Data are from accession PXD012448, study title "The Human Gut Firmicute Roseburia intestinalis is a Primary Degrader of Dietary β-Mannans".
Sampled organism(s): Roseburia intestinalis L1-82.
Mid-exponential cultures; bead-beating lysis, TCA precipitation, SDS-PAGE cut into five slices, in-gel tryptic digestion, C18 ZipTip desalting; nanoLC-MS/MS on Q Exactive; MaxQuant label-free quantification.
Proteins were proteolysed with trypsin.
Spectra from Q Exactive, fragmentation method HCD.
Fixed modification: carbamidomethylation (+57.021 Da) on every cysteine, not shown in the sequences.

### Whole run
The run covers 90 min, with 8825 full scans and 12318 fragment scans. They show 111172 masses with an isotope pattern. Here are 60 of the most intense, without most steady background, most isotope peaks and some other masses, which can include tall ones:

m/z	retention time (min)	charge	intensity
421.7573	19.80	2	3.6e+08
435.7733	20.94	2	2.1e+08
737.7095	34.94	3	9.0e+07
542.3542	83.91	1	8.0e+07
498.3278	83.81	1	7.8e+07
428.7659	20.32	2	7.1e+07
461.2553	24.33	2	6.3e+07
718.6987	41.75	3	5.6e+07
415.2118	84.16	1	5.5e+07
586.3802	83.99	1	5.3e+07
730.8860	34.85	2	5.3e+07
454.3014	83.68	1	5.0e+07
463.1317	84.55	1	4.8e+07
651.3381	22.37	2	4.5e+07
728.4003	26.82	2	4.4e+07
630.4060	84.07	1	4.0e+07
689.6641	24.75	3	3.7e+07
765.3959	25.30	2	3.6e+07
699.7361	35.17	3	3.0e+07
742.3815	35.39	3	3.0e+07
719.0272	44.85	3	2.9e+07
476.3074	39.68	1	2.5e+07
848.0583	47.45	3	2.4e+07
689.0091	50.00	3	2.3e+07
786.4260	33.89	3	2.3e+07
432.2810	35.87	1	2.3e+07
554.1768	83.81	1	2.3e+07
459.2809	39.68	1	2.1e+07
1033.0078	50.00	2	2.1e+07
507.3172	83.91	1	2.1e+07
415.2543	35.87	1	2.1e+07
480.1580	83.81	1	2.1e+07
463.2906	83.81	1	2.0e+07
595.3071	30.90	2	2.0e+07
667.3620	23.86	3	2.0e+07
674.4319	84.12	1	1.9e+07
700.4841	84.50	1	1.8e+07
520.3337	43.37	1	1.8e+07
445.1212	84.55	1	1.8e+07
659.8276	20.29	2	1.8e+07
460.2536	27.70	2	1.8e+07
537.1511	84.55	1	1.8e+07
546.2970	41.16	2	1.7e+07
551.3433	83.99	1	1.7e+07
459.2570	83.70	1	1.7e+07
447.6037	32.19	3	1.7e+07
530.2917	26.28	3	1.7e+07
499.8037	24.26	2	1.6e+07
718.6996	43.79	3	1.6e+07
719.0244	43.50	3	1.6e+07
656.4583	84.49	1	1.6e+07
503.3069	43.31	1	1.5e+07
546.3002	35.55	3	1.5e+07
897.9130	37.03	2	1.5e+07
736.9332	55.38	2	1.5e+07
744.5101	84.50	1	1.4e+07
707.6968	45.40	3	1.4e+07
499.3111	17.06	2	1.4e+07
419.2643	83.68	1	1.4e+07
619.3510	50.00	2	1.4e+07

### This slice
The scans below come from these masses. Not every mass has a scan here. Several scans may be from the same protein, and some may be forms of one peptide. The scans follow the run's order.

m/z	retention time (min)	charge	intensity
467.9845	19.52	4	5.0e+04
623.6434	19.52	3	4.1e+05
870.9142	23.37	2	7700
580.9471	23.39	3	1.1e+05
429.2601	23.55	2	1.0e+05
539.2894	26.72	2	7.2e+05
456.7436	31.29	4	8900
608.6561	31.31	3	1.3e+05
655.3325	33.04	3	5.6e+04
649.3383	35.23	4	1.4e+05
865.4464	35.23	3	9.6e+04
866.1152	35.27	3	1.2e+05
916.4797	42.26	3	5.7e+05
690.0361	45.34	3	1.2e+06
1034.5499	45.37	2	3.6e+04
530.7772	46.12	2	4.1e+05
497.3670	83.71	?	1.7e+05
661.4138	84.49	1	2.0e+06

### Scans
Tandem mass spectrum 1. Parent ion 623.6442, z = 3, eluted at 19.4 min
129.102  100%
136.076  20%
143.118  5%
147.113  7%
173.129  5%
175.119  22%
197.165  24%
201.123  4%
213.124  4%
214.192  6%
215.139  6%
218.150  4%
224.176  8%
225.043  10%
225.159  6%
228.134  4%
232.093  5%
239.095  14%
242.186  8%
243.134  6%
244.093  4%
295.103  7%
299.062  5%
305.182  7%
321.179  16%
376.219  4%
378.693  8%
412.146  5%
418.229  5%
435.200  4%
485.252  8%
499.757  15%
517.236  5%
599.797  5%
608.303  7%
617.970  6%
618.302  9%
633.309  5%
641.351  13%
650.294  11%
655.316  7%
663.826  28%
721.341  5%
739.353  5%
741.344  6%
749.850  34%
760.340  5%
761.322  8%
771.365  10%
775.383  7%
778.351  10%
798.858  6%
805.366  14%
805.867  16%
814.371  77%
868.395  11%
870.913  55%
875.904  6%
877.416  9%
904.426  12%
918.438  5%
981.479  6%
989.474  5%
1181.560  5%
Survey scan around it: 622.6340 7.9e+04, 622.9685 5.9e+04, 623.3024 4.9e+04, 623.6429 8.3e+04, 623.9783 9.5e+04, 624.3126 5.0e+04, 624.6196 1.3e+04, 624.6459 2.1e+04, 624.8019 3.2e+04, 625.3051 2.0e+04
Peak identities: y(1) +R = 175.119, y(3) +FY = 485.252, y(4) +R = 641.351, y(4)++ = 321.179, y(5)++ +D = 378.693, y(7)++ +IE = 499.757, y(9)++ +AE = 599.797, y(10)++ +Q = 663.826, y(11)++ +D = 721.341, y(12)++ +G = 749.850, y(13)++ +E = 814.371, y(14)++ +I = 870.913, b(2) +KI = 242.186, y(5)-NH3 = 739.353, y(6)-NH3 = 868.395, y(7)-NH3 = 981.479, y(9)-NH3 = 1181.560, y(10)-NH3++ = 655.316, y(12)-NH3++ = 741.344, y(13)-H2O++ = 805.366, b(2)-H2O = 224.176, b(2)-NH3 = 225.159, a(2) = 214.192, parent-NH3+++ = 617.970, int. IE-CO = 215.139, int. IE = 243.134, int. DQ = 244.093, immonium Y = 136.076, parent-NH3+++ isotope = 618.302, y(13)-H2O++ isotope = 805.867
Possible identities:
1) KIEGDQAEIEDRFYR | 99%
Protein: Phosphoglucomutase (pgcA_1, C7G6G9)

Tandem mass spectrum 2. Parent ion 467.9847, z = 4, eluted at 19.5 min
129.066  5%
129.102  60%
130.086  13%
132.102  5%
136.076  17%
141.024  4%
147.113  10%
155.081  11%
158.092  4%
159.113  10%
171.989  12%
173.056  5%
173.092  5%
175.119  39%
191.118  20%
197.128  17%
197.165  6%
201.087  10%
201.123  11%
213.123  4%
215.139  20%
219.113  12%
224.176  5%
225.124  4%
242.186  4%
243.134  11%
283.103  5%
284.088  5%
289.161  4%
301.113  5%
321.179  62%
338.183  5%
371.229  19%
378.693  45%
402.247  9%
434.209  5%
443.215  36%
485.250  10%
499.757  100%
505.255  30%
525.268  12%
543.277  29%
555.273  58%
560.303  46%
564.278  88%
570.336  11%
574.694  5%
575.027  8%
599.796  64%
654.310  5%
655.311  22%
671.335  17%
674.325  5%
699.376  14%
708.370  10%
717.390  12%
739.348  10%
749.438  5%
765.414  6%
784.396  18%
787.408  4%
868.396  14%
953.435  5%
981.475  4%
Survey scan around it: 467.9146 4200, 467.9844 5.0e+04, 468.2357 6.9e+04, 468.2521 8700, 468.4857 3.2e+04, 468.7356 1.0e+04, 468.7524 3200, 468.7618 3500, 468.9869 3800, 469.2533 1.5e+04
The same neutral mass as scan 1, at another charge and at about the same time. Shared peaks include scan 1's b(2), y(1), y(3), y(4)++, y(5)++, y(7)++ and y(9)++.
Peak identities: y(1) +R = 175.119, y(2) +Y = 338.183, y(3) +F = 485.250, y(4)++ +R = 321.179, y(5)++ +D = 378.693, y(6)++ +E = 443.215, y(7)++ +I = 499.757, y(8)++ +E = 564.278, y(9)++ +A = 599.796, b(2) +KI = 242.186, b(3) +E = 371.229, b(5) +GD = 543.277, b(6) +Q = 671.335, y(1)-NH3 = 158.092, y(5)-NH3 = 739.348, y(6)-NH3 = 868.396, y(6)-H2O++ = 434.209, y(7)-NH3 = 981.475, y(8)-H2O++ = 555.273, y(10)-NH3++ = 655.311, b(2)-H2O = 224.176, b(5)-H2O = 525.268, b(6)-NH3 = 654.310, int. GD = 173.056, int. AE-CO = 173.092, int. AE = 201.087, int. IE-CO = 215.139, int. IE-H2O = 225.124, int. IE = 243.134, int. GDQ = 301.113, immonium Y = 136.076
Possible identities:
1) KIEGDQAEIEDRFYR | 99%
Protein: Phosphoglucomutase (pgcA_1, C7G6G9)

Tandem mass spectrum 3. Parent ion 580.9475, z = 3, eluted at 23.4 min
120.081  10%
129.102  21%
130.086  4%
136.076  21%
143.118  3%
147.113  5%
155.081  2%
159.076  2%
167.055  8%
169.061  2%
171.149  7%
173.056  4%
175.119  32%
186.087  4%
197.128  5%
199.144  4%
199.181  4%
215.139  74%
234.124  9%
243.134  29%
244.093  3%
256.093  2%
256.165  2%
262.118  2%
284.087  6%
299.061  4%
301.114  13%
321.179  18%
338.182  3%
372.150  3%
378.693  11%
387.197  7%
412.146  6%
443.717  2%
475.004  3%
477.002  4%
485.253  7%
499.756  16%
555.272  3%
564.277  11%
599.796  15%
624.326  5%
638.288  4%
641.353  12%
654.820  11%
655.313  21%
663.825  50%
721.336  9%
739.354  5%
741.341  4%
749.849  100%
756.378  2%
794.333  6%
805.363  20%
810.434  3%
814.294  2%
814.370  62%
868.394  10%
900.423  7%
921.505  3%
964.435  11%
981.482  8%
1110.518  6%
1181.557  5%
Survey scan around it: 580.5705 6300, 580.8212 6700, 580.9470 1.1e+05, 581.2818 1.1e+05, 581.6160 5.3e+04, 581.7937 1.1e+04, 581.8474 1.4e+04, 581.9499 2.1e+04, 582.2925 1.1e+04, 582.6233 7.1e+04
Compared with scan 2, the neutral mass is about 128.09 Da lighter. The peaks in common include scan 2's y(1), y(2), y(3), y(4)++, y(5)++, y(7)++, y(8)++ and y(9)++. Shifted by that mass: scan 2's b(3) to 243.134 (b(2) here).
Peak identities: y(1) +R = 175.119, y(2) +Y = 338.182, y(3) +F = 485.253, y(4) +R = 641.353, y(4)++ = 321.179, y(5) +D = 756.378, y(5)++ = 378.693, y(7)++ +IE = 499.756, y(8)++ +E = 564.277, y(9)++ +A = 599.796, y(10)++ +Q = 663.825, y(11)++ +D = 721.336, y(12)++ +G = 749.849, y(13)++ +E = 814.370, b(2) +IE = 243.134, y(4)-NH3 = 624.326, y(5)-NH3 = 739.354, y(6)-NH3 = 868.394, y(7)-NH3 = 981.482, y(8)-NH3 = 1110.518, y(8)-H2O++ = 555.272, y(9)-NH3 = 1181.557, y(10)-H2O++ = 654.820, y(10)-NH3++ = 655.313, y(12)-NH3++ = 741.341, y(13)-H2O++ = 805.363, a(2) = 215.139, int. GD = 173.056, int. DQ = 244.093, int. GDQ = 301.114, int. GDQA = 372.150, immonium F = 120.081, immonium Y = 136.076
Possible identities:
1) IEGDQAEIEDRFYR | 99%
Protein: Phosphoglucomutase (pgcA_1, C7G6G9)

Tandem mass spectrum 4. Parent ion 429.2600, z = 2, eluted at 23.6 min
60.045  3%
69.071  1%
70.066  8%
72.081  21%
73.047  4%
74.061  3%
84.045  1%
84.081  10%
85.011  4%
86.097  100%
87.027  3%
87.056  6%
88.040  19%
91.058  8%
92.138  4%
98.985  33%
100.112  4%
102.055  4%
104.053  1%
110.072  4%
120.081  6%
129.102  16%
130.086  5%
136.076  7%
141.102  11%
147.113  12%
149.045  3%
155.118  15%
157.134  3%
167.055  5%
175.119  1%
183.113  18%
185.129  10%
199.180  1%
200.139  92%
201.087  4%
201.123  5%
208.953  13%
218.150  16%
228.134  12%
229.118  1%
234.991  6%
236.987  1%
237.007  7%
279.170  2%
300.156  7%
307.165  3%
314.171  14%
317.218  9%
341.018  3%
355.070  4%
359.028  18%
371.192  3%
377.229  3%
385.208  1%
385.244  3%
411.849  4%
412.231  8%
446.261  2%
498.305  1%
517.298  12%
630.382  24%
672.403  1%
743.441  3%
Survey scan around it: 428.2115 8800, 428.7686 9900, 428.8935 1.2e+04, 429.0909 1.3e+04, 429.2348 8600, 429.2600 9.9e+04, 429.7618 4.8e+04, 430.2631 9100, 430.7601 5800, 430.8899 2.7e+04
Peak identities: y(1) +K = 147.113, y(2) +A = 218.150, y(3) +V = 317.218, y(4) +E = 446.261, y(5) +A = 517.298, y(6) +L = 630.382, b(2) +NI = 228.134, y(1)-H2O = 129.102, y(1)-NH3 = 130.086, y(2)-NH3 = 201.123, a(1) = 87.056, a(2) = 200.139, int. LA-CO = 157.134, int. LA = 185.129, int. AE = 201.087, int. EV = 229.118, int. AEV = 300.156, int. LAE = 314.171, int. AEVA = 371.192, immonium V = 72.081, immonium E-H2O = 84.045, immonium K-NH3 = 84.081, immonium L/I = 86.097, immonium E = 102.055
Possible identities:
1) NILAEVAK | 99%
Protein: Phosphoglucomutase (pgcA_1, C7G6G9)

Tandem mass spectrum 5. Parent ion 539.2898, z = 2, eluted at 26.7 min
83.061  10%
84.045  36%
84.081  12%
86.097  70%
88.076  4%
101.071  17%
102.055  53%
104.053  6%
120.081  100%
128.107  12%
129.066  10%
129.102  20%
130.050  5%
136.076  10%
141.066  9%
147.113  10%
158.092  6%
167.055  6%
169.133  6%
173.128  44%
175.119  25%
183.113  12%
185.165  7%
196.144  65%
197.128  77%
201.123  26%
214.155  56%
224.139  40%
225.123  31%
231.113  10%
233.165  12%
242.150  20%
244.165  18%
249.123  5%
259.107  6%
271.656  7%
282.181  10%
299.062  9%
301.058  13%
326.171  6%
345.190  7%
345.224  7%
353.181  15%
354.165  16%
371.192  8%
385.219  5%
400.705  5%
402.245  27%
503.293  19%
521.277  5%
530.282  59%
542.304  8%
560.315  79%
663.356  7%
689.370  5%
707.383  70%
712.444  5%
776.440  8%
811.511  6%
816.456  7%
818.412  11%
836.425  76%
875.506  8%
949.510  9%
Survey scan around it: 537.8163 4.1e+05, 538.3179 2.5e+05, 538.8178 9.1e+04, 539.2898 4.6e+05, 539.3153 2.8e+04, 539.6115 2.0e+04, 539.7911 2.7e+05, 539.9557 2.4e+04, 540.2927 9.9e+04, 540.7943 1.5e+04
Peak identities: y(1) +R = 175.119, y(3) +GL = 345.224, y(4) +G = 402.245, y(5) +T = 503.293, y(6) +G = 560.315, y(7) +F = 707.383, y(8) +E = 836.425, y(9) +L = 949.510, b(2) +QL = 242.150, b(3) +E = 371.192, y(1)-NH3 = 158.092, y(4)-NH3 = 385.219, y(6)-H2O = 542.304, y(6)-H2O++ = 271.656, y(7)-H2O = 689.370, y(7)-H2O++ = 345.190, y(8)-H2O = 818.412, b(2)-H2O = 224.139, b(2)-NH3 = 225.123, b(3)-H2O = 353.181, b(3)-NH3 = 354.165, a(1) = 101.071, a(2) = 214.155, parent-H2O++ = 530.282, immonium E-H2O = 84.045, immonium L/I = 86.097, immonium E = 102.055, immonium F = 120.081
Possible identities:
1) QLEFGTGGLR | 99%
Protein: Phosphoglucomutase (pgcA_1, C7G6G9)

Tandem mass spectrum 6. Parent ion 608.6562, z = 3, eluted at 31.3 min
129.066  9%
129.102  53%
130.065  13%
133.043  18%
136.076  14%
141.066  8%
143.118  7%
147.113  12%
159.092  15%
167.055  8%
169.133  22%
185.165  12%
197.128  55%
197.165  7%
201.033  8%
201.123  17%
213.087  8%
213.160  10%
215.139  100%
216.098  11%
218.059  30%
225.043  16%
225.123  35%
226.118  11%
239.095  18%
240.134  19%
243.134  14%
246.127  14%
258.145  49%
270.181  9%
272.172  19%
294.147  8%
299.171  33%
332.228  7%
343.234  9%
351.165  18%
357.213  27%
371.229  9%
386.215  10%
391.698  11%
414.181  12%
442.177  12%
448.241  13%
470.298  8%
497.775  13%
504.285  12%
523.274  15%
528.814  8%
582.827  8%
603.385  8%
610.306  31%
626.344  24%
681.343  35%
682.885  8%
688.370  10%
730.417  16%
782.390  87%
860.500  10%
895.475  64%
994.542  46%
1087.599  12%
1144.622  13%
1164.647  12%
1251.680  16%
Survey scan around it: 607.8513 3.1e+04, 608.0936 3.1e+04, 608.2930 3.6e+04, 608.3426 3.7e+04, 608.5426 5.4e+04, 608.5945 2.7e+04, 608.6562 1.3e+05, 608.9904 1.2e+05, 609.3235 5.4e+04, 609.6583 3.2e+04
Peak identities: y(2) +PR = 272.172, y(3) +N = 386.215, y(4) +H = 523.274, y(5) +S = 610.306, y(6) +A = 681.343, y(7) +T = 782.390, y(7)++ = 391.698, y(8) +I = 895.475, y(8)++ = 448.241, y(9) +V = 994.542, y(9)++ = 497.775, y(11) +GI = 1164.647, y(11)++ = 582.827, y(12) +S = 1251.680, y(12)++ = 626.344, y(13)++ +I = 682.885, b(2) +EL = 243.134, b(2)-H2O = 225.123, b(4)-H2O = 442.177, a(2) = 215.139, int. IV-CO = 185.165, int. IS = 201.123, int. IV = 213.160, int. GC = 218.059, int. ISG-H2O = 240.134, int. ISG = 258.145, int. GIV = 270.181, int. SGIV = 357.213, int. ISGI = 371.229, immonium C(cam) = 133.043
Possible identities:
1) ELGCISGIVITASHNPR | 99%
Protein: Phosphoglucomutase (pgcA_1, C7G6G9)

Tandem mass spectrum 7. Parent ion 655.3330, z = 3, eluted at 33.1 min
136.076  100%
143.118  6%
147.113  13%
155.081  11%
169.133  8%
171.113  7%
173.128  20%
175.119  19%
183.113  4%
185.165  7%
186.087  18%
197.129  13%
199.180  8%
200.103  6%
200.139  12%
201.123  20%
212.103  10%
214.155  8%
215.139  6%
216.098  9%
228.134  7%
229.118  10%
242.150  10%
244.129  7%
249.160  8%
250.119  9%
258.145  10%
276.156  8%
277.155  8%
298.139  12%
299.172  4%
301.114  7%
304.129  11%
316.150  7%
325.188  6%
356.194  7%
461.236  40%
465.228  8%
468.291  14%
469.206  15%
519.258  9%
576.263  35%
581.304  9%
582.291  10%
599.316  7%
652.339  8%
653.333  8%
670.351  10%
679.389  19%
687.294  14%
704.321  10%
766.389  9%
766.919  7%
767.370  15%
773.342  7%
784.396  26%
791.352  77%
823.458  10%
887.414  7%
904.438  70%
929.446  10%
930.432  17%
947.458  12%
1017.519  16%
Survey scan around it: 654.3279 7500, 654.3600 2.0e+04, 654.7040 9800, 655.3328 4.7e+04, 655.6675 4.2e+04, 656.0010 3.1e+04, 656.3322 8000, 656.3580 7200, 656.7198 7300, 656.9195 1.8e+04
Peak identities: y(1) +K = 147.113, y(2) +E = 276.156, y(4) +GQ = 461.236, y(5) +N[Deamidated] = 576.263, y(6) +Q = 704.321, y(7) +S = 791.352, y(8) +I = 904.438, y(9) +I = 1017.519, b(2) +QA = 200.103, b(6) = 599.316, b(7) +A = 670.351, b(8) +N = 784.396, b(9) +Y = 947.458, y(2)-H2O = 258.145, y(6)-NH3 = 687.294, y(7)-H2O = 773.342, y(8)-NH3 = 887.414, b(5)-NH3 = 469.206, b(6)-H2O = 581.304, b(6)-NH3 = 582.291, b(7)-H2O = 652.339, b(8)-H2O = 766.389, b(8)-NH3 = 767.370, b(9)-H2O = 929.446, b(9)-NH3 = 930.432, int. GL-CO = 143.118, int. GL = 171.113, int. IS-CO = 173.128, int. IS-H2O = 183.113, int. QG = 186.087, int. IS = 201.123, int. SQ = 216.098, int. GLA = 242.150, int. YI-CO = 249.160, int. YI = 277.155, int. QGL = 299.172, int. QN[Deamidated]G = 301.114, int. GLAN = 356.194, immonium Y = 136.076
Possible identities:
1) QATQGLANYIISQN[Deamidated]GQEK | 99%
Protein: Phosphoglucomutase (pgcA_1, C7G6G9)

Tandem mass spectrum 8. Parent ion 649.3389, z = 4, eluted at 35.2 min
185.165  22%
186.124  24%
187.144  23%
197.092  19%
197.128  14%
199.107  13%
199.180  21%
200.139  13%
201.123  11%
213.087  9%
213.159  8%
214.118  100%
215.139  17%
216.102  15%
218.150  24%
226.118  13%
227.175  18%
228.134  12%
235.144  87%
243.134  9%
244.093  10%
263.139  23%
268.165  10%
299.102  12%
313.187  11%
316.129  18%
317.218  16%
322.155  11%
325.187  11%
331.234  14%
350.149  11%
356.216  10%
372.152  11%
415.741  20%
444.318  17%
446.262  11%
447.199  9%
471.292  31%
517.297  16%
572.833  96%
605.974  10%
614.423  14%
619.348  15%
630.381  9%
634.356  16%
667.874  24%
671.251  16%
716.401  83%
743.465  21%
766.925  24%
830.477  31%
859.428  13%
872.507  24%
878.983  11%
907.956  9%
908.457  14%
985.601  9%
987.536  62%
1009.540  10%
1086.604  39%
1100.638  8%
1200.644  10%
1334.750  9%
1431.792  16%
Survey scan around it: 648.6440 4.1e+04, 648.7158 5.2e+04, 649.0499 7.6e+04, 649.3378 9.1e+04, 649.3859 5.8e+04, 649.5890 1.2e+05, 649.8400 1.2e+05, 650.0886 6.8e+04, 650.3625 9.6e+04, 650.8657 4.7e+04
Relative to scan 4, the neutral mass is about 1736.82 Da heavier. The peaks in common include that scan's y(2), y(3), y(4), y(5) and y(6).
Peak identities: y(2) +AK = 218.150, y(3) +V = 317.218, y(4) +E = 446.262, y(5) +A = 517.297, y(6) +L = 630.381, y(7) +I = 743.465, y(9) +KN = 985.601, y(10) +D = 1100.638, y(11)++ +H = 619.348, y(12) +P = 1334.750, y(12)++ = 667.874, y(13) +P = 1431.792, y(13)++ = 716.401, y(14)++ +T = 766.925, b(2) +VY = 263.139, y(2)-H2O = 200.139, y(2)-NH3 = 201.123, y(16)-NH3++ = 878.983, a(2) = 235.144, int. DGA = 244.093, int. AQI = 313.187, int. DGAQ = 372.152, int. PPHD = 447.199
Possible identities:
1) VYWEDGAQITPPHDKNILAEVAK | 99%
Protein: Phosphoglucomutase (pgcA_1, C7G6G9)

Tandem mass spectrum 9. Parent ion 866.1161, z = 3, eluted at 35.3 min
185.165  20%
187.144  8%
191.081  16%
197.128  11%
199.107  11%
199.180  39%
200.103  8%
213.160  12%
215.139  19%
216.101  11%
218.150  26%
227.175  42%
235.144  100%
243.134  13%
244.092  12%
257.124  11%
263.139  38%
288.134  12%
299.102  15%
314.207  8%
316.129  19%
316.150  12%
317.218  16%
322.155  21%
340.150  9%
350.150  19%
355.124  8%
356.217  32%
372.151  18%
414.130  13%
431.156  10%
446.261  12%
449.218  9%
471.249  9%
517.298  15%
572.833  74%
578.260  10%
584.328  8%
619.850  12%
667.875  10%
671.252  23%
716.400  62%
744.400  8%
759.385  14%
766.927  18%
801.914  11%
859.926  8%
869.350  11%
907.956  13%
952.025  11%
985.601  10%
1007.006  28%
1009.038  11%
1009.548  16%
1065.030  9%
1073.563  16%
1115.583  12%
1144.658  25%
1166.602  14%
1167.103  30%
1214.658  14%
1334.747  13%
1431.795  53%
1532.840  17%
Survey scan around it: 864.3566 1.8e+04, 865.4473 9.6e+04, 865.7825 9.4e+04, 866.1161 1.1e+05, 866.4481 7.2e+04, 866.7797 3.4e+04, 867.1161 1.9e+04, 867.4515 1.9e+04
Peak identities: y(2) +AK = 218.150, y(3) +V = 317.218, y(4) +E = 446.261, y(5) +A = 517.298, y(9) = 985.601, y(12) +PHD = 1334.747, y(12)++ = 667.875, y(13) +P = 1431.795, y(13)++ = 716.400, y(14) +T = 1532.840, y(14)++ = 766.927, y(19)++ = 1009.038, y(20)++ +E = 1073.563, y(21)++ +W = 1166.602, b(2) +VY = 263.139, b(3) +W = 449.218, b(4) +E = 578.260, a(2) = 235.144, int. DGA = 244.092, int. GAQ = 257.124, int. DGAQ = 372.151, int. WED = 431.156, y(19)++ isotope = 1009.548, y(21)++ isotope = 1167.103
Possible identities:
1) VYWEDGAQITPPHDKNILAEVAK as its M+2 isotope | 99%
Protein: Phosphoglucomutase (pgcA_1, C7G6G9)

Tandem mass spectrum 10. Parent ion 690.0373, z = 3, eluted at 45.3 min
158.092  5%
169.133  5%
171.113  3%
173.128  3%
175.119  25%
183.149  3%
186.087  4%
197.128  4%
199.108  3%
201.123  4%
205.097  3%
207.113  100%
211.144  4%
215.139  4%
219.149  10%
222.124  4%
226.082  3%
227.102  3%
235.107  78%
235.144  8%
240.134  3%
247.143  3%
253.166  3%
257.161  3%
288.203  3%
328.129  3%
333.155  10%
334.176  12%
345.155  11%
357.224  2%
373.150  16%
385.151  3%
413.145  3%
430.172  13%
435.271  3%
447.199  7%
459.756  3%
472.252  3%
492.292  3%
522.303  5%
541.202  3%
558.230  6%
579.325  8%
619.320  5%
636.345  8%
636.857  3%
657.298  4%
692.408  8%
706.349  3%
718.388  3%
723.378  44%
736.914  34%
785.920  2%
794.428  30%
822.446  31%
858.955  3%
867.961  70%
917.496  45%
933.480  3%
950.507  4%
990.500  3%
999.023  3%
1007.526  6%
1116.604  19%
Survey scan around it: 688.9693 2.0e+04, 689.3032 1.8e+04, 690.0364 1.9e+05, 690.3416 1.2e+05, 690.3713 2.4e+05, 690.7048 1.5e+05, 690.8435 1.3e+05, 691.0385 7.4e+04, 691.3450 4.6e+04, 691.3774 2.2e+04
Peak identities: y(1) +R = 175.119, y(4) +FAV = 492.292, y(5) +S = 579.325, y(6) +L = 692.408, y(8)++ +PE = 459.756, y(10) +PT = 1116.604, y(11)++ +R = 636.857, y(13)++ +SL = 736.914, y(14)++ +D = 794.428, y(15)++ +F = 867.961, y(16)++ +V = 917.496, y(17)++ +Y = 999.023, b(2) +AY = 235.107, b(3) +V = 334.176, y(1)-NH3 = 158.092, y(2)-NH3 = 257.161, y(14)-NH3++ = 785.920, y(15)-H2O++ = 858.955, a(2) = 207.113, int. AV = 171.113, int. SL-CO = 173.128, int. PT = 199.108, int. SL = 201.123, int. VF-CO = 219.149, int. PE = 227.102, int. VF = 247.143, int. SLR = 357.224, int. DSLR = 472.252
Possible identities:
1) AYVFDSLRPTPELSFAVR | 99%
Protein: Phosphoglucomutase (pgcA_1, C7G6G9)

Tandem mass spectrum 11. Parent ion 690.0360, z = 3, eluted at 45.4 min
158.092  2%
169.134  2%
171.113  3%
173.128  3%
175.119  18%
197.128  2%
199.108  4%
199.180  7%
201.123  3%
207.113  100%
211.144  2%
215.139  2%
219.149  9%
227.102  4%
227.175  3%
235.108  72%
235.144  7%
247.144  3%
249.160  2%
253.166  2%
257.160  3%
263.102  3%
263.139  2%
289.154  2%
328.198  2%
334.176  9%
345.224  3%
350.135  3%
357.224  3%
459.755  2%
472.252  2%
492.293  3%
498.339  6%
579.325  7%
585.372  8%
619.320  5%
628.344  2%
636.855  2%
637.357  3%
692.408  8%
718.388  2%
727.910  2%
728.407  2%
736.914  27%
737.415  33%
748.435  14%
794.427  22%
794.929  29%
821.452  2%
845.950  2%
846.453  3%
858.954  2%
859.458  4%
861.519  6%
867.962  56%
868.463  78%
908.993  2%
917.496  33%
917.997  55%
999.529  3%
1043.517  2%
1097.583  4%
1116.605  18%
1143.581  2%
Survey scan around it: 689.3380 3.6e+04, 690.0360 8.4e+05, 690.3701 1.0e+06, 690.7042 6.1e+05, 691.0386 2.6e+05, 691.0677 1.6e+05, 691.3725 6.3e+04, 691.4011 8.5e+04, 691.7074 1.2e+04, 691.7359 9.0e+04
The same precursor as scan 10 and at about the same time. Shared peaks include that scan's y(6), y(8)++, y(10), y(11)++, y(13)++, y(14)++, y(15)++ and y(16)++.
Peak identities: y(1) +R = 175.119, y(3) +AV = 345.224, y(4) +F = 492.293, y(5) +S = 579.325, y(6) +L = 692.408, y(7) +E = 821.452, y(8)++ +P = 459.755, y(10) +PT = 1116.605, y(11)++ +R = 636.855, y(13)++ +SL = 736.914, y(14)++ +D = 794.427, y(15)++ +F = 867.962, y(16)++ +V = 917.496, b(2) +AY = 235.108, b(3) +V = 334.176, y(1)-NH3 = 158.092, y(2)-NH3 = 257.160, y(3)-NH3 = 328.198, y(11)-NH3++ = 628.344, y(13)-H2O++ = 727.910, y(13)-NH3++ = 728.407, y(15)-H2O++ = 858.954, a(2) = 207.113, int. AV = 171.113, int. SL-CO = 173.128, int. PT = 199.108, int. SL = 201.123, int. VF-CO = 219.149, int. PE = 227.102, int. YV-CO = 235.144, int. VF = 247.144, int. FD = 263.102, int. YV = 263.139, int. FDS = 350.135, int. SLR = 357.224, int. DSLR = 472.252, y(11)++ isotope = 637.357, y(13)++ isotope = 737.415, y(14)++ isotope = 794.929, y(15)-H2O++ isotope = 859.458, y(15)++ isotope = 868.463, y(16)++ isotope = 917.997
Possible identities:
1) AYVFDSLRPTPELSFAVR | 99%
Protein: Phosphoglucomutase (pgcA_1, C7G6G9)

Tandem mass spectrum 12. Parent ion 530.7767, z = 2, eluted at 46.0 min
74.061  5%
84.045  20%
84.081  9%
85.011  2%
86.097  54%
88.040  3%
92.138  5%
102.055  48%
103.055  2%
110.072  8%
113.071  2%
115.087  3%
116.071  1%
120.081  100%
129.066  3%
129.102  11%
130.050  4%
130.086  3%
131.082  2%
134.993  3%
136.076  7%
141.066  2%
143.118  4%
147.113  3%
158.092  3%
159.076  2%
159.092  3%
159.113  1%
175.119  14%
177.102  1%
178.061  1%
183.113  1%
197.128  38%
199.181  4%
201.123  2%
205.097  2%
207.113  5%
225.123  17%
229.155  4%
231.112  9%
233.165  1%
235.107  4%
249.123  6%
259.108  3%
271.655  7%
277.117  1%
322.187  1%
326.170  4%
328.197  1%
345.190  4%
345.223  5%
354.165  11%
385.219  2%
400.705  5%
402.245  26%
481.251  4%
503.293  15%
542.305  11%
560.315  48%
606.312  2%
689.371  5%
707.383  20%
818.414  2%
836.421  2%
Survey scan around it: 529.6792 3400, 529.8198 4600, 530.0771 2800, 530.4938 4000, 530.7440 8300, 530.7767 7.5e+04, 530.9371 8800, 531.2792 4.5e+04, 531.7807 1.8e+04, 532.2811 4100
Relative to scan 5, the neutral mass is about 17.03 Da lighter. Shared peaks include scan 5's y(1), y(3), y(4), y(5), y(6), y(7) and y(8). Shifted by that mass: that scan's b(2) to 225.123, b(3) to 354.165.
Peak identities: y(1) +R = 175.119, y(3) +GL = 345.223, y(4) +G = 402.245, y(5) +T = 503.293, y(6) +G = 560.315, y(7) +F = 707.383, y(8) +E = 836.421, b(2) +[Gln->pyro-Glu]-QL = 225.123, b(3) +E = 354.165, y(1)-NH3 = 158.092, y(3)-NH3 = 328.197, y(4)-NH3 = 385.219, y(6)-H2O = 542.305, y(6)-H2O++ = 271.655, y(7)-H2O = 689.371, y(7)-H2O++ = 345.190, y(8)-H2O = 818.414, b(2)-H2O = 207.113, a(1) = 84.045, a(2) = 197.128, a(3) = 326.170, int. GT-CO = 131.082, int. GT-H2O = 141.066, int. GT = 159.076, int. FG-CO = 177.102, int. FG = 205.097, int. EF-CO = 249.123, int. EF-H2O = 259.108, int. EF = 277.117, immonium T = 74.061, immonium L/I = 86.097, immonium E = 102.055, immonium F = 120.081
Possible identities:
1) [Gln->pyro-Glu]-QLEFGTGGLR | 99%
Protein: Phosphoglucomutase (pgcA_1, C7G6G9)

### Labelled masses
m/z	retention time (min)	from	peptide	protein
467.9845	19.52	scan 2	KIEGDQAEIEDRFYR	Phosphoglucomutase (C7G6G9)
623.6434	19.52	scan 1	KIEGDQAEIEDRFYR	Phosphoglucomutase (C7G6G9)
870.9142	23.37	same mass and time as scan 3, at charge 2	IEGDQAEIEDRFYR	Phosphoglucomutase (C7G6G9)
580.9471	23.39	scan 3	IEGDQAEIEDRFYR	Phosphoglucomutase (C7G6G9)
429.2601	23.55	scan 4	NILAEVAK	Phosphoglucomutase (C7G6G9)
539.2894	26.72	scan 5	QLEFGTGGLR	Phosphoglucomutase (C7G6G9)
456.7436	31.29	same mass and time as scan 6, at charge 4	ELGCISGIVITASHNPR	Phosphoglucomutase (C7G6G9)
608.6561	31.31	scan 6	ELGCISGIVITASHNPR	Phosphoglucomutase (C7G6G9)
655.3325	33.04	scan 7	QATQGLANYIISQN[Deamidated]GQEK	Phosphoglucomutase (C7G6G9)
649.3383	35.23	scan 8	VYWEDGAQITPPHDKNILAEVAK	Phosphoglucomutase (C7G6G9)
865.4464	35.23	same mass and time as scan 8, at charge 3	VYWEDGAQITPPHDKNILAEVAK	Phosphoglucomutase (C7G6G9)
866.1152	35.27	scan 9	VYWEDGAQITPPHDKNILAEVAK as its M+2 isotope	Phosphoglucomutase (C7G6G9)
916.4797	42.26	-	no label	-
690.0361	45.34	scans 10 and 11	AYVFDSLRPTPELSFAVR	Phosphoglucomutase (C7G6G9)
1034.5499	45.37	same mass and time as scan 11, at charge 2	AYVFDSLRPTPELSFAVR	Phosphoglucomutase (C7G6G9)
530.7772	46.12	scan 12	[Gln->pyro-Glu]-QLEFGTGGLR	Phosphoglucomutase (C7G6G9)
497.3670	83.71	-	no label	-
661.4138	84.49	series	probably a PEG-type polymer or detergent, one of a series 44.026 Da apart in neutral mass	-

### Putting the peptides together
- Scans 1, 2, 3, 4, 5, 6, 7, 8, 9, 10, 11 and 12: 8 peptides of Phosphoglucomutase (pgcA_1, C7G6G9). These scans cover residues 27-51, 68-85, 115-149 and 156-178 of its 572 residues.